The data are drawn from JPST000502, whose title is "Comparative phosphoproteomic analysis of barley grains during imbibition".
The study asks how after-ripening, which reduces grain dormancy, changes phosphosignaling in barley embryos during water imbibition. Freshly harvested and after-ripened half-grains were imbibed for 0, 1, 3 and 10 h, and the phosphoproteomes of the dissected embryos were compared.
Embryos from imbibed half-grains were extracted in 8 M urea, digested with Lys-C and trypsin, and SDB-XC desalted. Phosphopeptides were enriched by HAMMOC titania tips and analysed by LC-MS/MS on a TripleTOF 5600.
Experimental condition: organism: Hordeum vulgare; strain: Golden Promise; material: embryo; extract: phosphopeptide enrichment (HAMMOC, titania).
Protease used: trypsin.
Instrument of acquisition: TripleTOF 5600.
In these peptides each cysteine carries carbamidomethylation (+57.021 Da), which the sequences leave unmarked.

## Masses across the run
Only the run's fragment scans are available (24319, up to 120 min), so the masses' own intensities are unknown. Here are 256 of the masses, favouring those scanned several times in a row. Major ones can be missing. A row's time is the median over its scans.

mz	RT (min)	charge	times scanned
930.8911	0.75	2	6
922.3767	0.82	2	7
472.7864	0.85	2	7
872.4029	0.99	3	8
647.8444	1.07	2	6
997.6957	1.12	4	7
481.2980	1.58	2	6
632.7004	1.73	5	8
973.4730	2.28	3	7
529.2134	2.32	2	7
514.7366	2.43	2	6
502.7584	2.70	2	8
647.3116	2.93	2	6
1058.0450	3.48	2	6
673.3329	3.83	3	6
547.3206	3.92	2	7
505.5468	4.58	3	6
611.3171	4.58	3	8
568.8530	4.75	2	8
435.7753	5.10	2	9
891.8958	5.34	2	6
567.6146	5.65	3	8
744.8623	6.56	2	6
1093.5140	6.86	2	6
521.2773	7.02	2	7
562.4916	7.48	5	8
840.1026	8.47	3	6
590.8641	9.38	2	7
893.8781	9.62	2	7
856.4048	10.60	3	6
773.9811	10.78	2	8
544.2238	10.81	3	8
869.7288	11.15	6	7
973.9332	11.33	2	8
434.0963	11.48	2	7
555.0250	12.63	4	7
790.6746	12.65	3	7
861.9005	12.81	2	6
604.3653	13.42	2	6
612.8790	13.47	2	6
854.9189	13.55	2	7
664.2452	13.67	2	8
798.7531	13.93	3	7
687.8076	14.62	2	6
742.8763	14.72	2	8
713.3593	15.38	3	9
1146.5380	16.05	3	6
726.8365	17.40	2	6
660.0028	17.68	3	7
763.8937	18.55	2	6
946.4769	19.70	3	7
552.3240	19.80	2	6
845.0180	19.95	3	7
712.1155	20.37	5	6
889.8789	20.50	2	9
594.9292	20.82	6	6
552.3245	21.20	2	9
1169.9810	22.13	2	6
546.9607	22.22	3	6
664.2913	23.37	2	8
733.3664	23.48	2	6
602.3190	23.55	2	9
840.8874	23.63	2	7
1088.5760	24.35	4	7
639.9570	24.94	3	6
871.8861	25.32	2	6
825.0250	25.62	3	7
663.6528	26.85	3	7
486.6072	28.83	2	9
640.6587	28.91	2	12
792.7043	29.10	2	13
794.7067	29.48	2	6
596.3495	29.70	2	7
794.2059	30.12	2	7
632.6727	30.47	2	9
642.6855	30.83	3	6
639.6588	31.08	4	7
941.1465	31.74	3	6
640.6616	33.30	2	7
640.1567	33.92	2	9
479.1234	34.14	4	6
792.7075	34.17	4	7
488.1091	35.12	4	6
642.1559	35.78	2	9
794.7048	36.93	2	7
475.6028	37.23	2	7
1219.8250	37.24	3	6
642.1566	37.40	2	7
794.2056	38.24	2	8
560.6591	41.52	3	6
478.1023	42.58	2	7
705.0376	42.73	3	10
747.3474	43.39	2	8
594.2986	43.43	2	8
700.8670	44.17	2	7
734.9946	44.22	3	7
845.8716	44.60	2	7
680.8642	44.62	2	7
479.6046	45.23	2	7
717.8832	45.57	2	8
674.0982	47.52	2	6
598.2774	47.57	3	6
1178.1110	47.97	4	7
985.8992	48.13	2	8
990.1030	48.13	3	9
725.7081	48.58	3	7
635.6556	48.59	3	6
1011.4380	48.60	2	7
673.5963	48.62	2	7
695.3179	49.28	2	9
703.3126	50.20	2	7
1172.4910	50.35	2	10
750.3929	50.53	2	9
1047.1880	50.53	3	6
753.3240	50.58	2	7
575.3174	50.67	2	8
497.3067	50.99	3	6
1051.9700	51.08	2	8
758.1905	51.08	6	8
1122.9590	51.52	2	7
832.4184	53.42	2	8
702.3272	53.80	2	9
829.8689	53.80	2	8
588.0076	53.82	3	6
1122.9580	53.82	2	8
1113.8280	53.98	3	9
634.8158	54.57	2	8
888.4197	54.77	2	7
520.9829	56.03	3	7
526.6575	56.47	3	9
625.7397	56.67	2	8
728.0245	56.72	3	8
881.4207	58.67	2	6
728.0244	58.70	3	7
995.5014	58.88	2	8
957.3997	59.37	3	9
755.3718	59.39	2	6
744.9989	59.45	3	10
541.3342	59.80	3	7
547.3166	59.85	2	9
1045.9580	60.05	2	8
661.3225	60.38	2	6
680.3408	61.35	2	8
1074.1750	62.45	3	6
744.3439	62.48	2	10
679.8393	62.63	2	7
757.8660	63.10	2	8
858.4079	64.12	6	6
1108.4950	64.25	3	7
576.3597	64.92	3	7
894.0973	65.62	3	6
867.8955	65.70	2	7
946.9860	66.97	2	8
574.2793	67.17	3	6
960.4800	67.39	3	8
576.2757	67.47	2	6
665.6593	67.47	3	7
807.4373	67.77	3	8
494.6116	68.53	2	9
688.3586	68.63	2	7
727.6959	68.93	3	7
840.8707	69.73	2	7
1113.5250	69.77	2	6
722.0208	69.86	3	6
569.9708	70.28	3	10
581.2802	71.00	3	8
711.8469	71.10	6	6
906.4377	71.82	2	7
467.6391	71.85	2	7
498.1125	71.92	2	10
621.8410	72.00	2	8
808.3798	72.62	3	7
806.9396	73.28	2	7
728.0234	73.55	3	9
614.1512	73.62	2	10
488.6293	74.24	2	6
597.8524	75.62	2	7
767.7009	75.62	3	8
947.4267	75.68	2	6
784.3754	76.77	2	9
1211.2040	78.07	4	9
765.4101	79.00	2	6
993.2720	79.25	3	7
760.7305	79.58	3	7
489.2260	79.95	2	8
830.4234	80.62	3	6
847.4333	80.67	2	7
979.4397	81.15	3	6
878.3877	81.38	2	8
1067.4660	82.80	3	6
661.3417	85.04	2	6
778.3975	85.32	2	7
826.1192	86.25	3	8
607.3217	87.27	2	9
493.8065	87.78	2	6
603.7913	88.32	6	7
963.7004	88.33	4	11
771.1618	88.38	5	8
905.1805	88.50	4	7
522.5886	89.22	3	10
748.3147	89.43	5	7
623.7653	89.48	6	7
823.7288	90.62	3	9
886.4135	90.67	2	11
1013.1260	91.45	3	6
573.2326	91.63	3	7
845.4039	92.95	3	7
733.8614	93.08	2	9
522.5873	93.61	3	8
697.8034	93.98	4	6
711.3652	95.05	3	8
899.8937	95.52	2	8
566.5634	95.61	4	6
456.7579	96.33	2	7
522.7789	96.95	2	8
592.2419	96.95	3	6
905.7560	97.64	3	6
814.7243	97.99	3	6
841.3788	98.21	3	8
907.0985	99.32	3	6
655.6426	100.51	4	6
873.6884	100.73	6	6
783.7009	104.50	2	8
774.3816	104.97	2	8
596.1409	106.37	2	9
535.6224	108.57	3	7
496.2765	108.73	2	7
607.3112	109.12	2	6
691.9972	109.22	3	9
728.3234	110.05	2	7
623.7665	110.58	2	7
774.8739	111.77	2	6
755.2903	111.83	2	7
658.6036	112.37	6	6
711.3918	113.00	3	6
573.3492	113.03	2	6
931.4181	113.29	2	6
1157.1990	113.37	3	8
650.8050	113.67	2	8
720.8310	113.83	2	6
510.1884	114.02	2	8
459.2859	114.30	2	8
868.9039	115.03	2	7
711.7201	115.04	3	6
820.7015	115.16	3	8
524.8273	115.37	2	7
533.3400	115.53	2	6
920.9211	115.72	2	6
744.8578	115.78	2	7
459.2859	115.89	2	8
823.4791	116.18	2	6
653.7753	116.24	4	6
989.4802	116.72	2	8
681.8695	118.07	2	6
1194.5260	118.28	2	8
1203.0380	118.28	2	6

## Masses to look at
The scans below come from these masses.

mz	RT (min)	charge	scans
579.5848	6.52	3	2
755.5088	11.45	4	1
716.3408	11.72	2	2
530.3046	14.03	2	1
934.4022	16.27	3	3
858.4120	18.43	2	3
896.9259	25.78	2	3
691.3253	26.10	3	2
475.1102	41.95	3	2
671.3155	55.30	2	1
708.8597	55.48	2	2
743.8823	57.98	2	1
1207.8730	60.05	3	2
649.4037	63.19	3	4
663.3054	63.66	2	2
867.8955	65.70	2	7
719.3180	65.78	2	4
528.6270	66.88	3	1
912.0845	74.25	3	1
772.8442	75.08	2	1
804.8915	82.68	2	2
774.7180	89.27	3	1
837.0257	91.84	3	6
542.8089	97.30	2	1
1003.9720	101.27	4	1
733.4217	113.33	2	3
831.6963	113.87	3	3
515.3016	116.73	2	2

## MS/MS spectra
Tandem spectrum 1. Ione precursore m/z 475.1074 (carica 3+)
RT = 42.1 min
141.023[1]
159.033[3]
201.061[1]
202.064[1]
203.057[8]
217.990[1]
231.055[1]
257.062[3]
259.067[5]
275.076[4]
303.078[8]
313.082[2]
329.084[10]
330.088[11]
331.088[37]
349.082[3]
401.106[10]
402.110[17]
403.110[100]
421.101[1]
Sequence: unidentified

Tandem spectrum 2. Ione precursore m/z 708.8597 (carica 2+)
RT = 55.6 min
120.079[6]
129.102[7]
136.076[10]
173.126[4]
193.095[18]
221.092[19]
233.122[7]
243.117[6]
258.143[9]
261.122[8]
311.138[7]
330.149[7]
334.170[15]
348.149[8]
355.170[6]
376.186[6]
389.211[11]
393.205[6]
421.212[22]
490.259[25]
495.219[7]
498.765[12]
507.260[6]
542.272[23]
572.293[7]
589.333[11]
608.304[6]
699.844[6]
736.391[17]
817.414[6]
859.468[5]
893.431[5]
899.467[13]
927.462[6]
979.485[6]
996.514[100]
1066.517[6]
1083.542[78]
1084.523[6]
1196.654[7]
Sequence: GYISPYFVTNQK - 0.99
Interpreted peaks:
y3 389.21
y4 490.26
y5 589.33
y6 736.39
y7 899.47
y8 996.51
y8^2 498.77
y9 1083.54
y9^2 542.27
y10 1196.65
b2 221.09
b3 334.17
b4 421.21
b8 927.46
y1-18 129.10
y2-17 258.14
y5-17 572.29
y8-17 979.49
y9-17 1066.52
a2 193.10
precursor-18^2 699.84
int(PY) 261.12
int(YF) 311.14
int(PYFV) 507.26
int(PYFVT) 608.30
imm F 120.08
imm Y 136.08

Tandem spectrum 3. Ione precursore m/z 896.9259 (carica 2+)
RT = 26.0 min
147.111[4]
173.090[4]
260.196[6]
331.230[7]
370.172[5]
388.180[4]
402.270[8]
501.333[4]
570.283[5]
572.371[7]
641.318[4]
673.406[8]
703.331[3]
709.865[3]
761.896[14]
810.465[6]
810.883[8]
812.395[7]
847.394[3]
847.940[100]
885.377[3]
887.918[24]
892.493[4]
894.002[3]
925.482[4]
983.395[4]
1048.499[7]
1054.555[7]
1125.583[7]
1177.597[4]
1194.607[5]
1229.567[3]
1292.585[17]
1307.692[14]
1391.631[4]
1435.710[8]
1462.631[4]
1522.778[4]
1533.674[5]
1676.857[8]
Sequence: ATSQIS(+79.97)AEDHTAVAALK - 0.99
Interpreted peaks:
y1 147.11
y2 260.20
y3 331.23
y4 402.27
y5 501.33
y6 572.37
y8 810.47
y10 1054.56
y11 1125.58
y12 1292.59
y13^2 703.33
y15^2 810.88
b2 173.09
b4 388.18
b14 1462.63
b15 1533.67
y12-98 1194.61
y13-98 1307.69
y15-98 1522.78
y15-98^2 761.90
b4-18 370.17
b6-98 570.28
b7-98 641.32
b9-98 885.38
precursor-98^2 847.94
precursor-18^2 887.92

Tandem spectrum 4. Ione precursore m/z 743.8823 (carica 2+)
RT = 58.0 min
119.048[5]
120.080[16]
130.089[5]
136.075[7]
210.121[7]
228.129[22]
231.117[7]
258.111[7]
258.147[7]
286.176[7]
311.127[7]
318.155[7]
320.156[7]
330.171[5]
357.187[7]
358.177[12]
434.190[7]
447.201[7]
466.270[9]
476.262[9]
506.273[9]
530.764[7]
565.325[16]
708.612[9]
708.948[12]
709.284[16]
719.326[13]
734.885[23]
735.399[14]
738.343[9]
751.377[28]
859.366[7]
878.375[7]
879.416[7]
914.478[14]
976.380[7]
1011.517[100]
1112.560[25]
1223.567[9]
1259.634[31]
Sequence: QVFTPYGEVGYVK - 0.99
Interpreted peaks:
y4 466.27
y5 565.33
y8 914.48
y9 1011.52
y10 1112.56
y11 1259.63
b2-18 210.12
b3-18 357.19
b3-17 358.18
b6-17 719.33
b11-18 1223.57
precursor-18^2 734.89
imm F 120.08
imm Y 136.08

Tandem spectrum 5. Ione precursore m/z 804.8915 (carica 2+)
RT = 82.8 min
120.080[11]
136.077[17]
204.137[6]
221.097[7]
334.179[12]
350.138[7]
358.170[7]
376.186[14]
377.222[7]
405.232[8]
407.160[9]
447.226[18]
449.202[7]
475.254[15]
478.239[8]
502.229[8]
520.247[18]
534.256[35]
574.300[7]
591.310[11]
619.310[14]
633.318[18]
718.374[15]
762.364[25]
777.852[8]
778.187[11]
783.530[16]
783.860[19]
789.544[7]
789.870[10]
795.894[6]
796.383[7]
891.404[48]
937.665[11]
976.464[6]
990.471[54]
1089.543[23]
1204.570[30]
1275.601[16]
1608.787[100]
Sequence: LGYADVVEEVSAGDGK - 0.99
Interpreted peaks:
y2 204.14
y4 376.19
y5 447.23
y6 534.26
y7 633.32
y8 762.36
y9 891.40
y10 990.47
y11 1089.54
y12 1204.57
y13 1275.60
b3 334.18
b5 520.25
b6 619.31
b7 718.37
b9 976.46
y4-18 358.17
b5-18 502.23
a6 591.31
precursor-18^2 795.89
precursor-17^2 796.38
precursor 1608.79
int(YAD) 350.14
int(GYAD) 407.16
int(YADV) 449.20
imm Y 136.08

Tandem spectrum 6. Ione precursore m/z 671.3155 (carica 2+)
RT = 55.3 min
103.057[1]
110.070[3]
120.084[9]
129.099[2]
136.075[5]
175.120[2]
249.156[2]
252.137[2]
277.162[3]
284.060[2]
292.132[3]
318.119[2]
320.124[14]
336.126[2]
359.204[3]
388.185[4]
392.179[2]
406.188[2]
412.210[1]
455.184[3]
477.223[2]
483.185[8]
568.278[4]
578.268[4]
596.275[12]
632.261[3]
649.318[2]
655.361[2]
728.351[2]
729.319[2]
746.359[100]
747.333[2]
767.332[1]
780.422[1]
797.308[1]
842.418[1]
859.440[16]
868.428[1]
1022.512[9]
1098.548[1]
Sequence: DGFYLPATAACR - 0.99
Interpreted peaks:
y1 175.12
y3 406.19
y4 477.22
y5 578.27
y6 649.32
y7 746.36
y8 859.44
y9 1022.51
b3 320.12
b4 483.19
b5 596.28
y2-17 318.12
y7-18 728.35
y8-17 842.42
a3 292.13
a5 568.28
imm F 120.08
imm Y 136.08

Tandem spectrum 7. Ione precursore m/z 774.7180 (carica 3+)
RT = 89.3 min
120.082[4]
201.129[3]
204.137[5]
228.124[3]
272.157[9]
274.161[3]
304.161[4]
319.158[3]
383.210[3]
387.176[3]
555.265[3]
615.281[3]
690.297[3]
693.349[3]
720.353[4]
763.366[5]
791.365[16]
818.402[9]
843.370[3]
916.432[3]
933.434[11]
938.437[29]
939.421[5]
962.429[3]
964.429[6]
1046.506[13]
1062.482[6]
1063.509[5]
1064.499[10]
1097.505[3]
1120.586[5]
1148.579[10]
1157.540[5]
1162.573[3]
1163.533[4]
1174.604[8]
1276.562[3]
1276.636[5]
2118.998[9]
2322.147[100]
Sequence: INDRYEFPLQLDLDRDDGK - 0.65; else INDRYEFPIQLDLDRDDGK - 0.25
I/L variants: identical fragment masses.
Interpreted peaks under the best match:
y2 204.14
y3 319.16
y7 818.40
y8 933.43
y9 1046.51
b6 791.37
b7 938.44
b9 1148.58
b10 1276.64
b17 2119.00
y10-17 1157.54
b6-18^2 387.18
a9 1120.59
precursor 2322.15
imm F 120.08

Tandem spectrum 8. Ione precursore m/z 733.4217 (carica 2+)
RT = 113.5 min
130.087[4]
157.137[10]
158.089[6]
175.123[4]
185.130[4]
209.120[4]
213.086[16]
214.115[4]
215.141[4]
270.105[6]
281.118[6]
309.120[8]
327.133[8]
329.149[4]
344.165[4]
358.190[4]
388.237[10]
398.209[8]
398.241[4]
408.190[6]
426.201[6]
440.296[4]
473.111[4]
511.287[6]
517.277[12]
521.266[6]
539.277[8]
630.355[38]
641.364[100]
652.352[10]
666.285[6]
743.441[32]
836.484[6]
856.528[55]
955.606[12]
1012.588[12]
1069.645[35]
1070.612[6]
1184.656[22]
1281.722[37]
Sequence: ALPDGGVLLLENVR - 0.99
Interpreted peaks:
y3 388.24
y4 517.28
y5 630.36
y6 743.44
y7 856.53
y8 955.61
y10 1069.65
y11 1184.66
y12 1281.72
y12^2 641.36
b2 185.13
b9 836.48
y1-17 158.09
int(PD) 213.09
int(PDGG) 327.13
int(DGGV) 329.15
int(PDGGV) 426.20

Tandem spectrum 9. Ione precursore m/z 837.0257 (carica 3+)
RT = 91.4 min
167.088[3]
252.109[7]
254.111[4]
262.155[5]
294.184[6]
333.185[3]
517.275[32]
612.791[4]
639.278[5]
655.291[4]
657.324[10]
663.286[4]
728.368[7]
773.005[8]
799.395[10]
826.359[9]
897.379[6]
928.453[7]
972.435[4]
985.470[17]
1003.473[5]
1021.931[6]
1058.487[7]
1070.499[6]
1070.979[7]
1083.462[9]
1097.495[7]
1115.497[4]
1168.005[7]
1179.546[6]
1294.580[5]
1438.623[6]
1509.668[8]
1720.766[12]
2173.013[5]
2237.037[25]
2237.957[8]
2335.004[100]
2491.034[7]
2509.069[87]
Sequence: SSPPVM(+15.99)TTNSVDGHGEAAAS(+79.97)PSASR - 0.99
Interpreted peaks:
y2 262.16
y3 333.19
y5 517.28
y8 826.36
y9 897.38
y11 1083.46
y13^2 639.28
y22 2237.96
y23 2335.00
y23^2 1168.01
y7-98 657.32
y8-98 728.37
y9-98 799.40
y10-98 928.45
y11-98 985.47
y13-98 1179.55
y14-98 1294.58
y20-98^2 972.44
y22-98^2 1070.50
y23-98 2237.04
b3-18 254.11
precursor 2509.07
int(GHG) 252.11
int(PPV) 294.18

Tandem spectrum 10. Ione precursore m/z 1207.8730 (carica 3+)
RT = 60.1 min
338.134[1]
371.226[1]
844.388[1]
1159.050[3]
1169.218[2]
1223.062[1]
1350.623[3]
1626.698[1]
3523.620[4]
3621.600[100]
Sequence: KIEPEASS(+79.97)PSASEAQQVDAAVGDTDDNRYTSFR - 0.45; else KIEPEAS(+79.97)SPSASEAQQVDAAVGDTDDNRYTSFR - 0.10; else something unlisted - 0.45
These differ only in where the modification sits.
Interpreted peaks under the best match:
y15^2 844.39
y22^2 1223.06
y25^2 1350.62
b3 371.23
precursor 3621.60

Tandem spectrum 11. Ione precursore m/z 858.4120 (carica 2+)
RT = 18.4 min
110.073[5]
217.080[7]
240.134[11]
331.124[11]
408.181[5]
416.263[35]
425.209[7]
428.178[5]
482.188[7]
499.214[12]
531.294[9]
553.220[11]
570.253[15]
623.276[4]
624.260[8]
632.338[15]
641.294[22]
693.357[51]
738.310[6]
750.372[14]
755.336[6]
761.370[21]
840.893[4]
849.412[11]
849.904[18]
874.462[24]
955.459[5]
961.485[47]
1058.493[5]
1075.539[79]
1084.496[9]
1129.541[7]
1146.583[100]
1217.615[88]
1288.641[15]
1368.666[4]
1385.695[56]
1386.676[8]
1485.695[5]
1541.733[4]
Sequence: SENPAAANSLETDGLAR - 0.99
Interpreted peaks:
y4 416.26
y5 531.29
y6 632.34
y7 761.37
y8 874.46
y9 961.49
y10 1075.54
y11 1146.58
y12 1217.62
y13 1288.64
y14 1385.70
y14^2 693.36
y15^2 750.37
b2 217.08
b3 331.12
b4 428.18
b5 499.21
b6 570.25
b7 641.29
b8 755.34
b10 955.46
b11 1084.50
b16 1541.73
y10-17 1058.49
y11-17 1129.54
y14-17 1368.67
b5-17 482.19
b6-17 553.22
b7-18 623.28
b7-17 624.26
b8-17 738.31
precursor-18^2 849.41
precursor-17^2 849.90
int(PAA) 240.13

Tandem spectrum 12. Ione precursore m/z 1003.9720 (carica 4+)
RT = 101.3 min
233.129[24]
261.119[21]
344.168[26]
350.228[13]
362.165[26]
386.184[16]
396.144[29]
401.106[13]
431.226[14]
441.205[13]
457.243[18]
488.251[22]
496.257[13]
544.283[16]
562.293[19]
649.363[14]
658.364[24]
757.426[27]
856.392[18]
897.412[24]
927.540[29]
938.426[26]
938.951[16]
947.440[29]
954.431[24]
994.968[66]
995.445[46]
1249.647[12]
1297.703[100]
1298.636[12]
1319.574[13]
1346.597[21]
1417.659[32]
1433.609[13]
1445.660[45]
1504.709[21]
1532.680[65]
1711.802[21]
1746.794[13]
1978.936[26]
Sequence: none found

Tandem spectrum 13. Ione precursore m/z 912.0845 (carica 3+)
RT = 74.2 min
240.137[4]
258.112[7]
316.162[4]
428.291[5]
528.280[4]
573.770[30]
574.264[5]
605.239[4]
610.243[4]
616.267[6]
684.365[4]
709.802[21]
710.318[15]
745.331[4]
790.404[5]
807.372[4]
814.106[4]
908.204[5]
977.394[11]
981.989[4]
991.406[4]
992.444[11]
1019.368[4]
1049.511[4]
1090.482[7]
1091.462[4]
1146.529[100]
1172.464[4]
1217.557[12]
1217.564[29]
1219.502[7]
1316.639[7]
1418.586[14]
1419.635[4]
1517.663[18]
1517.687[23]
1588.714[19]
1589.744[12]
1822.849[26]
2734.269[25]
Sequence: FVDENDQELEQAVAPGSDVVDDASGK - 0.90
Interpreted peaks:
y8 790.40
y10 992.44
y12 1146.53
y12^2 573.77
y13 1217.56
y14 1316.64
b8 977.39
b9 1090.48
b10 1219.50
b12 1418.59
b13 1517.69
b14 1588.71

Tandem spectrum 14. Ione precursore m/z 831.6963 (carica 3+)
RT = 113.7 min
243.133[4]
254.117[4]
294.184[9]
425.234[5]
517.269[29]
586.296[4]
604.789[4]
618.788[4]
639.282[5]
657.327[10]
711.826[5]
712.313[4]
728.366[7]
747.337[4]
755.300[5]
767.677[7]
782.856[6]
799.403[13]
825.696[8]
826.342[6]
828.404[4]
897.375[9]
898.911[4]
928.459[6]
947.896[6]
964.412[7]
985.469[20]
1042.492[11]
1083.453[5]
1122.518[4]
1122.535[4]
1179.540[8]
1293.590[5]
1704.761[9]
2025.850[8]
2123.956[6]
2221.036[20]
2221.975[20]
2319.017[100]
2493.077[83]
Relative to scan 9, the neutral mass is about 15.99 Da lighter. Recurring here: that scan's y5, y8, y9 and y11. Moved by the same mass: scan 9's y22 to 2221.98, y23 to 2319.02.
Sequence: SSPPVMTTNSVDGHGEAAAS(+79.97)PSASR - 0.98
Interpreted peaks:
y5 517.27
y7 755.30
y8 826.34
y9 897.38
y11 1083.45
y19^2 947.90
y20 2025.85
y22 2221.98
y23 2319.02
y6-98 586.30
y7-98 657.33
y8-98 728.37
y9-98 799.40
y10-98 928.46
y11-98 985.47
y12-98 1122.54
y13-98 1179.54
y19-98^2 898.91
y22-98 2123.96
y23-98 2221.04
b3-18 254.12
precursor-18^3 825.70

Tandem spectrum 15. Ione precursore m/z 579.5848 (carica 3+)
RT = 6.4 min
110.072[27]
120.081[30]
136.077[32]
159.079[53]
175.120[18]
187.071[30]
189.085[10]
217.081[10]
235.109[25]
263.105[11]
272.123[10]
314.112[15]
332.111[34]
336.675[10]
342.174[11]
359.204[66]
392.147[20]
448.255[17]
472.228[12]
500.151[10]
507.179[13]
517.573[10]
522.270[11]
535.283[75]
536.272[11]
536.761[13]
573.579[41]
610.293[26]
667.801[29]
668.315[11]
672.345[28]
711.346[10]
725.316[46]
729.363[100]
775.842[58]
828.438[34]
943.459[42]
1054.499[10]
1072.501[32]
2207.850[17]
Sequence: DATDDFEDVGHSTTAR - 0.99
Interpreted peaks:
y1 175.12
y4 448.26
y5 535.28
y6 672.35
y6^2 336.68
y7 729.36
y8 828.44
y9 943.46
y9^2 472.23
y10 1072.50
y10^2 536.76
y11^2 610.29
y12^2 667.80
y13^2 725.32
y14^2 775.84
b2 187.07
y7-18 711.35
y10-18 1054.50
a2 159.08
precursor-18^3 573.58
int(ST) 189.09
int(TD) 217.08
int(DVG) 272.12
int(TDD) 332.11
int(DFE) 392.15
imm H 110.07
imm F 120.08

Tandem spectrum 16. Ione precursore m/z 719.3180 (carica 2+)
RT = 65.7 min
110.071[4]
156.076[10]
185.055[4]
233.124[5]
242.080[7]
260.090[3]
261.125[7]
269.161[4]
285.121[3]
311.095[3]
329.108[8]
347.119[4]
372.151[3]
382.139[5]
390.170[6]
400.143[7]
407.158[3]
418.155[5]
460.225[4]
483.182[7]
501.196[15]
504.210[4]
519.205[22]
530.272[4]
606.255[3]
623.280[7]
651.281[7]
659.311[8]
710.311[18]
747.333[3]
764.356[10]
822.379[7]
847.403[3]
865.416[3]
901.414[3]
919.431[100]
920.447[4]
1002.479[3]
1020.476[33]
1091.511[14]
Sequence: DSGSATPYENFLH - 0.99
Interpreted peaks:
y1 156.08
y2 269.16
y4 530.27
y5 659.31
y6 822.38
y7 919.43
y7^2 460.23
y8 1020.48
y9 1091.51
b3 260.09
b4 347.12
b5 418.16
b6 519.21
y7-18 901.41
y8-18 1002.48
b2-18 185.06
b3-18 242.08
b4-18 329.11
b5-18 400.14
b6-18 501.20
precursor-18^2 710.31
int(PY) 261.13
int(YEN) 407.16
int(PYEN) 504.21
int(PYENF) 651.28
int(PYENFL) 764.36
imm H 110.07

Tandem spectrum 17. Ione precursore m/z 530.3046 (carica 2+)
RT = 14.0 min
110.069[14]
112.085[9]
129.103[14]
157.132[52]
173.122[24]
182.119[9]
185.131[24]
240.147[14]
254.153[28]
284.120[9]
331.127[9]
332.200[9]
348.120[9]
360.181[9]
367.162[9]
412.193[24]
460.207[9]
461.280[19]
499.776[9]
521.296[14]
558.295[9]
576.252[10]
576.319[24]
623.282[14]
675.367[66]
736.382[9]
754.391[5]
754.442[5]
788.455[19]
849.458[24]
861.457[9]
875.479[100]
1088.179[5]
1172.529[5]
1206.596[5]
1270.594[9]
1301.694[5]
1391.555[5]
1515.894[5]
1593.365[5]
Sequence: ALSLVDSQVK - 0.85; else something unlisted - 0.15
Interpreted peaks:
y4 461.28
y6 675.37
y7 788.46
y8 875.48
b2 185.13
y1-18 129.10
y5-18 558.30
b3-18 254.15
a2 157.13
precursor-18^2 521.30
int(DSQ) 331.13

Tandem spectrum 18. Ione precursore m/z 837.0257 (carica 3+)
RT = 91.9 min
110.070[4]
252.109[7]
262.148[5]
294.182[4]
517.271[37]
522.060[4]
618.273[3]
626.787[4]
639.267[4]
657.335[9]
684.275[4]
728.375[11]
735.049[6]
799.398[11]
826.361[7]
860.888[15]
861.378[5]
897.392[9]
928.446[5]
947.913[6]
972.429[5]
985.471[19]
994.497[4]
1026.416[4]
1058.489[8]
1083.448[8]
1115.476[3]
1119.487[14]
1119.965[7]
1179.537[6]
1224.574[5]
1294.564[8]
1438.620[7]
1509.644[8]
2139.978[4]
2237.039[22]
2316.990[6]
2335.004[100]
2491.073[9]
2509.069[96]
The same precursor as scan 9. The peaks in common include that scan's y2, y5, y8, y9, y11, y13^2 and y23.
Sequence: SSPPVM(+15.99)TTNSVDGHGEAAAS(+79.97)PSASR - 0.99
Interpreted peaks:
y2 262.15
y5 517.27
y6 684.28
y8 826.36
y9 897.39
y10 1026.42
y11 1083.45
y13^2 639.27
y19^2 947.91
y22^2 1119.49
y23 2335.00
y7-98 657.34
y8-98 728.38
y9-98 799.40
y10-98 928.45
y11-98 985.47
y13-98 1179.54
y14-98 1294.56
y20-98^2 972.43
y22-98 2139.98
y23-98 2237.04
y23-18 2316.99
b23-18^2 1115.48
precursor 2509.07
int(GHG) 252.11
int(PPV) 294.18
imm H 110.07

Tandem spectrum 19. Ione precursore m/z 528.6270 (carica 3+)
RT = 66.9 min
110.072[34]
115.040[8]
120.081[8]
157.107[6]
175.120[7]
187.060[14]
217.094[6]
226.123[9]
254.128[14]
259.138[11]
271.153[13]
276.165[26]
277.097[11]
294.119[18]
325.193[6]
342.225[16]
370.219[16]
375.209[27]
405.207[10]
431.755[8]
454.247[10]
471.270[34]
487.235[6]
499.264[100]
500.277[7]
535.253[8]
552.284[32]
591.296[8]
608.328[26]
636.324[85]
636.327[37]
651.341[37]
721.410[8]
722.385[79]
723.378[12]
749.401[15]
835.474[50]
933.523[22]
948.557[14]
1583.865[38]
Sequence: RNVEHLLAVFETR - 0.99
Interpreted peaks:
y1 175.12
y2 276.17
y3 405.21
y4 552.28
y5 651.34
y6 722.39
y7 835.47
y8 948.56
b2 271.15
b3 370.22
b4 499.26
b5 636.32
b6 749.40
b6^2 375.21
b7^2 431.76
b8 933.52
y2-17 259.14
y4-17 535.25
b2-17 254.13
a3 342.23
a4 471.27
a5 608.33
a6 721.41
precursor 1583.87
imm H 110.07
imm F 120.08

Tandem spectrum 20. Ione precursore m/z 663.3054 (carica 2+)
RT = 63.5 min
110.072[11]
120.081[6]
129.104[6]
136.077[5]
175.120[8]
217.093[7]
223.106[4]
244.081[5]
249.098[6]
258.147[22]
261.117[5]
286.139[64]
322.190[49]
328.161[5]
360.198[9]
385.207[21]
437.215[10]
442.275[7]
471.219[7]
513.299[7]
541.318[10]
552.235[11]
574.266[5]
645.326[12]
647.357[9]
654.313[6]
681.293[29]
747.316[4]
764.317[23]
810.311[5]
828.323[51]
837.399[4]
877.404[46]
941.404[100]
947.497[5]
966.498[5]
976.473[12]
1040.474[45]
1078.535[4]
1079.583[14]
Sequence: DGLVLM(+15.99)EDDFR - 0.99
Interpreted peaks:
y1 175.12
y2 322.19
y3 437.22
y4 552.24
y5 681.29
y6 828.32
y7 941.40
y8 1040.47
b3 286.14
b4 385.21
b6 645.33
y6-64 764.32
y6-18 810.31
y7-64 877.40
y8-64 976.47
a3 258.15
precursor-18^2 654.31
int(VLM(+15.99)) 360.20
imm F 120.08

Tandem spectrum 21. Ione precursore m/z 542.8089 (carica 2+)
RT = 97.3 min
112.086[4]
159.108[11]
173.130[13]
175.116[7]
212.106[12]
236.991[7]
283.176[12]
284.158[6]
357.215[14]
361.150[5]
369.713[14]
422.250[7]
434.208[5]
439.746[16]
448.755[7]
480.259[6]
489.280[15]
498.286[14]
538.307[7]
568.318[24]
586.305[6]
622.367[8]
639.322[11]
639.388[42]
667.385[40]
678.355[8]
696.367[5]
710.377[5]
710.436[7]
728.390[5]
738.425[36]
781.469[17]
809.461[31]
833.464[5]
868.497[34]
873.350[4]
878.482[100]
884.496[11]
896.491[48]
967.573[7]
Sequence: TVRPGGVAASVA - 0.99
Interpreted peaks:
y9 728.39
y10 884.50
b6 568.32
b7 667.39
b8 738.43
b8^2 369.71
b9 809.46
b10 896.49
b10^2 448.76
b11^2 498.29
y9-18 710.38
b10-18 878.48
b10-18^2 439.75
b11-18^2 489.28
a2 173.13
a7 639.39
a9 781.47
a10 868.50
imm R-17 112.09

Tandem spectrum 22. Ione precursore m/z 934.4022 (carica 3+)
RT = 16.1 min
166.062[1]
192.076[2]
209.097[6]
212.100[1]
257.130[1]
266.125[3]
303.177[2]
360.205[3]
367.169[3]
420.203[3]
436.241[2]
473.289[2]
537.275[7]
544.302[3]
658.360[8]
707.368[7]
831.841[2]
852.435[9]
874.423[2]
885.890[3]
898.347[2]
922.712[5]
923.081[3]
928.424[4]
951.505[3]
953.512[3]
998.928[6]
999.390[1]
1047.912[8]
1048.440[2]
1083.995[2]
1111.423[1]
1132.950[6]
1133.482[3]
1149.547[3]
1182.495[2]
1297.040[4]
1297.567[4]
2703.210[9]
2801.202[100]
Sequence: AHGTAVGLPSDDDM(+15.99)GNS(+79.97)EVGHNALGAGR - 0.90; else AHGTAVGLPS(+79.97)DDDM(+15.99)GNSEVGHNALGAGR - 0.10
These differ only in where the modification sits.
Interpreted peaks under the best match:
y3 303.18
y4 360.21
y5 473.29
y7 658.36
y9 852.44
y10 951.51
y17^2 898.35
y19^2 999.39
y20^2 1047.91
y22^2 1132.95
y23^2 1182.50
y26^2 1297.04
b3 266.13
b4 367.17
b6 537.28
y16-18^2 831.84
y20-98^2 998.93
y22-98^2 1084.00
b5-18 420.20

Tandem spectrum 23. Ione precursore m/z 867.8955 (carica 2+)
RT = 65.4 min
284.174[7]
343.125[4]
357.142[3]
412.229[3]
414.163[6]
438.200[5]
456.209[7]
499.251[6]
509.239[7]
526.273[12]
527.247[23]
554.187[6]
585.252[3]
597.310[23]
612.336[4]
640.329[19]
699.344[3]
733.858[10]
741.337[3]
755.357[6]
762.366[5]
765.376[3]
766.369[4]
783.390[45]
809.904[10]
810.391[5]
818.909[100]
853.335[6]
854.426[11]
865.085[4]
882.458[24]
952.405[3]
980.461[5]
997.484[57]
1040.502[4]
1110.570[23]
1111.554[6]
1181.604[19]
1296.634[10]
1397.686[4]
Sequence: IGS(+79.97)TDAIDVWANQHK - 0.99
Interpreted peaks:
y2 284.17
y3 412.23
y4 526.27
y5 597.31
y6 783.39
y7 882.46
y8 997.48
y8^2 499.25
y9 1110.57
y10 1181.60
y11 1296.63
y12 1397.69
y12^2 699.34
b5 554.19
b8 853.34
b9 952.41
y6-17 766.37
y8-17 980.46
y13-98^2 733.86
y14-98^2 762.37
b5-98 456.21
b6-98 527.25
b7-98 640.33
b8-98 755.36
b9-98 854.43
b10-98 1040.50
precursor-98^2 818.91

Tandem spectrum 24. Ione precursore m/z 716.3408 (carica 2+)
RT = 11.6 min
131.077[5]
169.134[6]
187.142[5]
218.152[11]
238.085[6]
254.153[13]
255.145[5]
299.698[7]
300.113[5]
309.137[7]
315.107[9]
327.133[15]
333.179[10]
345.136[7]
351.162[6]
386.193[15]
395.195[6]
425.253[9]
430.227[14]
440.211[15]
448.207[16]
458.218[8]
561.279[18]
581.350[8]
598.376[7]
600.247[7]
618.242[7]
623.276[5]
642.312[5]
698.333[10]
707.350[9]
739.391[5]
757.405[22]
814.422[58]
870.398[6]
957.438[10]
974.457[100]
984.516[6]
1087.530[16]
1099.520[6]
Sequence: ADGTLCGPVIDDAK - 0.99
Interpreted peaks:
y2 218.15
y3 333.18
y4 448.21
y5 561.28
y7 757.41
y8 814.42
y9 974.46
y10 1087.53
b4 345.14
b5 458.22
b6 618.24
b11 1099.52
y7-18 739.39
y9-17 957.44
b4-18 327.13
b5-18 440.21
b6-18 600.25
a5 430.23
precursor-18^2 707.35

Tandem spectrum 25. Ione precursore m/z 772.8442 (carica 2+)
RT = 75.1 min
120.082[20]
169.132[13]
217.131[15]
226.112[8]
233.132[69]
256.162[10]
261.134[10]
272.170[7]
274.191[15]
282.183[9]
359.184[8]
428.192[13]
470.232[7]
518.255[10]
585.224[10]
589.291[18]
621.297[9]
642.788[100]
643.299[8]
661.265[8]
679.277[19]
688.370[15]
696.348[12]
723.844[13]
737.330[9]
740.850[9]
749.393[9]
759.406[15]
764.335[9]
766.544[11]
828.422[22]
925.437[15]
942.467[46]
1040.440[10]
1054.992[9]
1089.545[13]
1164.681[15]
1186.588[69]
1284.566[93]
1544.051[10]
Sequence: M(+15.99)IPFNS(+79.97)AVADEVR - 0.99
Interpreted peaks:
y2 274.19
y4 518.26
y5 589.29
y6 688.37
y7 759.41
y9 1040.44
y11 1284.57
y11^2 642.79
y8-98 828.42
y9-98 942.47
y10-98 1089.55
y11-98 1186.59
a2 233.13
precursor-98^2 723.84
precursor-64^2 740.85
precursor-17^2 764.34
imm F 120.08

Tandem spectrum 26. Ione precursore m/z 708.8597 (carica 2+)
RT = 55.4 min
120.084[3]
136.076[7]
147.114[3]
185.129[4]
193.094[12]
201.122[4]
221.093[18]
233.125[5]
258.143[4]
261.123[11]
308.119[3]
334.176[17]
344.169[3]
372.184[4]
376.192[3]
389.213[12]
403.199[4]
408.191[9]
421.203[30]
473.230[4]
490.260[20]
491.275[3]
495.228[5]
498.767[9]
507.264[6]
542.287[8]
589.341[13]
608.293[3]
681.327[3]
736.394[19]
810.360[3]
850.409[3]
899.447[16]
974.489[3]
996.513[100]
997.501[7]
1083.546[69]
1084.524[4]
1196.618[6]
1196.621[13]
Same precursor as scan 2 and at about the same time. Shared peaks include scan 2's y3, y4, y5, y6, y7, y8, y8^2 and y9.
Sequence: GYISPYFVTNQK - 0.99
Interpreted peaks:
y1 147.11
y3 389.21
y4 490.26
y5 589.34
y6 736.39
y7 899.45
y8 996.51
y8^2 498.77
y9 1083.55
y9^2 542.29
y10 1196.62
b2 221.09
b3 334.18
b4 421.20
b6 681.33
y2-17 258.14
y3-17 372.18
y4-17 473.23
b4-18 403.20
a2 193.09
int(IS) 201.12
int(PY) 261.12
int(PYF) 408.19
imm Y 136.08

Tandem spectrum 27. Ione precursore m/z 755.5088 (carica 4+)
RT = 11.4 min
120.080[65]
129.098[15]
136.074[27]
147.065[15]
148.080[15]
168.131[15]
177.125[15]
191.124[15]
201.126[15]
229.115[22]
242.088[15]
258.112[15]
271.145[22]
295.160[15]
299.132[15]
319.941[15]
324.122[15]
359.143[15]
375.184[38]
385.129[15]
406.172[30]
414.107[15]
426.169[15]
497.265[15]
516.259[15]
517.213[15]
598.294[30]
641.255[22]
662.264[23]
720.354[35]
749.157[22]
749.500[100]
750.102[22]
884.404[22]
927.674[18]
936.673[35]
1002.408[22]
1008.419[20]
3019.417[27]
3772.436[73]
Sequence: not identified

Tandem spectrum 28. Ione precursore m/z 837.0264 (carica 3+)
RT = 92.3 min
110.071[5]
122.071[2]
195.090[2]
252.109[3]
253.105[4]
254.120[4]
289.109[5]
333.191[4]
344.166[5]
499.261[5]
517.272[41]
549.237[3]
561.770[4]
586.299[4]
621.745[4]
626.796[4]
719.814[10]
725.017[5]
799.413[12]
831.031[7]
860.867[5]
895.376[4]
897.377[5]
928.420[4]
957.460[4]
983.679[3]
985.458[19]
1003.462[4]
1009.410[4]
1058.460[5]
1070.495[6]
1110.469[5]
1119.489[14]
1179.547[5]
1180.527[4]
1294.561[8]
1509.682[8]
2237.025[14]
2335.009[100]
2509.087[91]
Same precursor as scan 9. The peaks in common include that scan's y3, y5, y9 and y23.
Sequence: SSPPVM(+15.99)TTNSVDGHGEAAAS(+79.97)PSASR - 0.90
Interpreted peaks:
y3 333.19
y5 517.27
y9 897.38
y22^2 1119.49
y23 2335.01
y5-18 499.26
y6-98 586.30
y9-98 799.41
y10-17 1009.41
y11-98 985.46
y12-98^2 561.77
y13-98 1179.55
y14-98 1294.56
y22-98^2 1070.50
y22-18^2 1110.47
y23-98 2237.03
precursor-18^3 831.03
precursor 2509.09
int(GH) 195.09
int(GHG) 252.11
int(PVM(+15.99)) 344.17
imm H 110.07

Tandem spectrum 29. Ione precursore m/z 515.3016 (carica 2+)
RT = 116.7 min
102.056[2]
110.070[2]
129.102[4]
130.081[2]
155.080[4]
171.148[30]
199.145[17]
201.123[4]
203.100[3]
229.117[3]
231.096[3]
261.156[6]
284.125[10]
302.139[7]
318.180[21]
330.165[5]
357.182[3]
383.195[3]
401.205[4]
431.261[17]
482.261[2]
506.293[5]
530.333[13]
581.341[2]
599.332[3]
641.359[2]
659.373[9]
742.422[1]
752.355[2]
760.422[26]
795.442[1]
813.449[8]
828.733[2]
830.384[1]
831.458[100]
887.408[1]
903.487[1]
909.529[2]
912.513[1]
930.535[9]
Sequence: VVATEVLGGGK - 0.99
Interpreted peaks:
y3 261.16
y4 318.18
y5 431.26
y6 530.33
y7 659.37
y8 760.42
y9 831.46
y10 930.54
b2 199.15
y1-18 129.10
y7-18 641.36
y9-18 813.45
y10-18 912.51
b5-18 482.26
a2 171.15
precursor-18^2 506.29
int(EV-28) 201.12
int(EV) 229.12
int(TE) 231.10
int(TEV) 330.17
int(VATE) 401.21
imm E 102.06

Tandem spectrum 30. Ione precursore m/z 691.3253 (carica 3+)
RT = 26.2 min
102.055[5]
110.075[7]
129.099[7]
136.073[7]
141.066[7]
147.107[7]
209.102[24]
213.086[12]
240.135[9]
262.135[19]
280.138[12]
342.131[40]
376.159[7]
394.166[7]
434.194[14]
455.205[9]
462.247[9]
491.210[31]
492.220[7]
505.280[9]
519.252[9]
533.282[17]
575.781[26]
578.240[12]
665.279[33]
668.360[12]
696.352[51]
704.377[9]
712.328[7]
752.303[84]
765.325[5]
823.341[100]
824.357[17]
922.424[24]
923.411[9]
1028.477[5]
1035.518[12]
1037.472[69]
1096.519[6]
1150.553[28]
Sequence: AHAPGVYPDELVASSSGGDDK - 0.99
Interpreted peaks:
y2 262.14
y4 434.19
y5 491.21
y6 578.24
y7 665.28
y8 752.30
y9 823.34
y10 922.42
b2 209.10
b3 280.14
b6 533.28
b7 696.35
b10 1037.47
b11 1150.55
b11^2 575.78
y19-18^2 923.41
int(PD) 213.09
int(PDE) 342.13
imm E 102.06
imm Y 136.07

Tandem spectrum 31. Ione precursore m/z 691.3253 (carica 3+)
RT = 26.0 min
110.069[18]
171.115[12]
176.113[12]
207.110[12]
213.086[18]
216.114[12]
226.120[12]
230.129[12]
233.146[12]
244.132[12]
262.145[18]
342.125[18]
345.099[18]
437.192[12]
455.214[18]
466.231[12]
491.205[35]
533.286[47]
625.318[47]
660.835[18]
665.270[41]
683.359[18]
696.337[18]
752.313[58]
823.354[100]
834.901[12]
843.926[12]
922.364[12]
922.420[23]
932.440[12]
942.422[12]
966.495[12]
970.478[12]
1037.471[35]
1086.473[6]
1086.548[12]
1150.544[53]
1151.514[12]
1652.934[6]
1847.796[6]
The same precursor as scan 30 and at about the same time. Recurring here: that scan's b7, b10, b11, y5, y7, y8, y9 and y10.
Sequence: AHAPGVYPDELVASSSGGDDK - 0.99
Interpreted peaks:
y2 262.15
y5 491.21
y7 665.27
y8 752.31
y9 823.35
y10 922.42
y19^2 932.44
b6 533.29
b7 696.34
b10 1037.47
b11 1150.54
b12^2 625.32
b13^2 660.84
y2-18 244.13
int(VA) 171.12
int(APG) 226.12
int(PDEL) 455.21
imm H 110.07

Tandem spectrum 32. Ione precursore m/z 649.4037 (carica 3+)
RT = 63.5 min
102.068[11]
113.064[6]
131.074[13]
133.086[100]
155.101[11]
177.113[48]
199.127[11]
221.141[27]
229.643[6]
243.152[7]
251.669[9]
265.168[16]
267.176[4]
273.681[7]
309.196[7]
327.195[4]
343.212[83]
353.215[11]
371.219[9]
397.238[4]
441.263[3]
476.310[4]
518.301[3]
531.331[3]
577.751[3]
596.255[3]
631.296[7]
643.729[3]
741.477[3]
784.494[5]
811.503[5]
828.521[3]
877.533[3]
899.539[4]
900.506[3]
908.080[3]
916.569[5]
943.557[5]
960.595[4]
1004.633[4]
Sequence: no reliable match

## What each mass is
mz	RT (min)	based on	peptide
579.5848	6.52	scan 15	DATDDFEDVGHSTTAR
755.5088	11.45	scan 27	unassigned
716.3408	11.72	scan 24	ADGTLCGPVIDDAK
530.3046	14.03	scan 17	ALSLVDSQVK
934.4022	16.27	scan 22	AHGTAVGLPSDDDM(+15.99)GNS(+79.97)EVGHNALGAGR (site uncertain)
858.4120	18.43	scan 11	SENPAAANSLETDGLAR
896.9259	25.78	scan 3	ATSQIS(+79.97)AEDHTAVAALK
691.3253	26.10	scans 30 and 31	AHAPGVYPDELVASSSGGDDK
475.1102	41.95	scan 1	unassigned
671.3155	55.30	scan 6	DGFYLPATAACR
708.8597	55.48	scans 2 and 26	GYISPYFVTNQK
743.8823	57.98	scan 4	QVFTPYGEVGYVK
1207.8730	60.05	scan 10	KIEPEASS(+79.97)PSASEAQQVDAAVGDTDDNRYTSFR (only a guess)
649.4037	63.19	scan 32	likely a PEG-type polymer or detergent, one of a series 44.026 Da apart in neutral mass
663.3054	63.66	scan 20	DGLVLM(+15.99)EDDFR
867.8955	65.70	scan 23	IGS(+79.97)TDAIDVWANQHK
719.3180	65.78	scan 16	DSGSATPYENFLH
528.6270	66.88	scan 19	RNVEHLLAVFETR
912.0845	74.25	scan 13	FVDENDQELEQAVAPGSDVVDDASGK
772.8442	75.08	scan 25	M(+15.99)IPFNS(+79.97)AVADEVR
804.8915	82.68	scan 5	LGYADVVEEVSAGDGK
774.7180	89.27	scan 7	INDRYEFPLQLDLDRDDGK (I or L uncertain)
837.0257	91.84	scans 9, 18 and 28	SSPPVM(+15.99)TTNSVDGHGEAAAS(+79.97)PSASR
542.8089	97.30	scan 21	TVRPGGVAASVA
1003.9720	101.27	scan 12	unassigned
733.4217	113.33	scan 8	ALPDGGVLLLENVR
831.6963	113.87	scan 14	SSPPVMTTNSVDGHGEAAAS(+79.97)PSASR
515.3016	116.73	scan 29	VVATEVLGGGK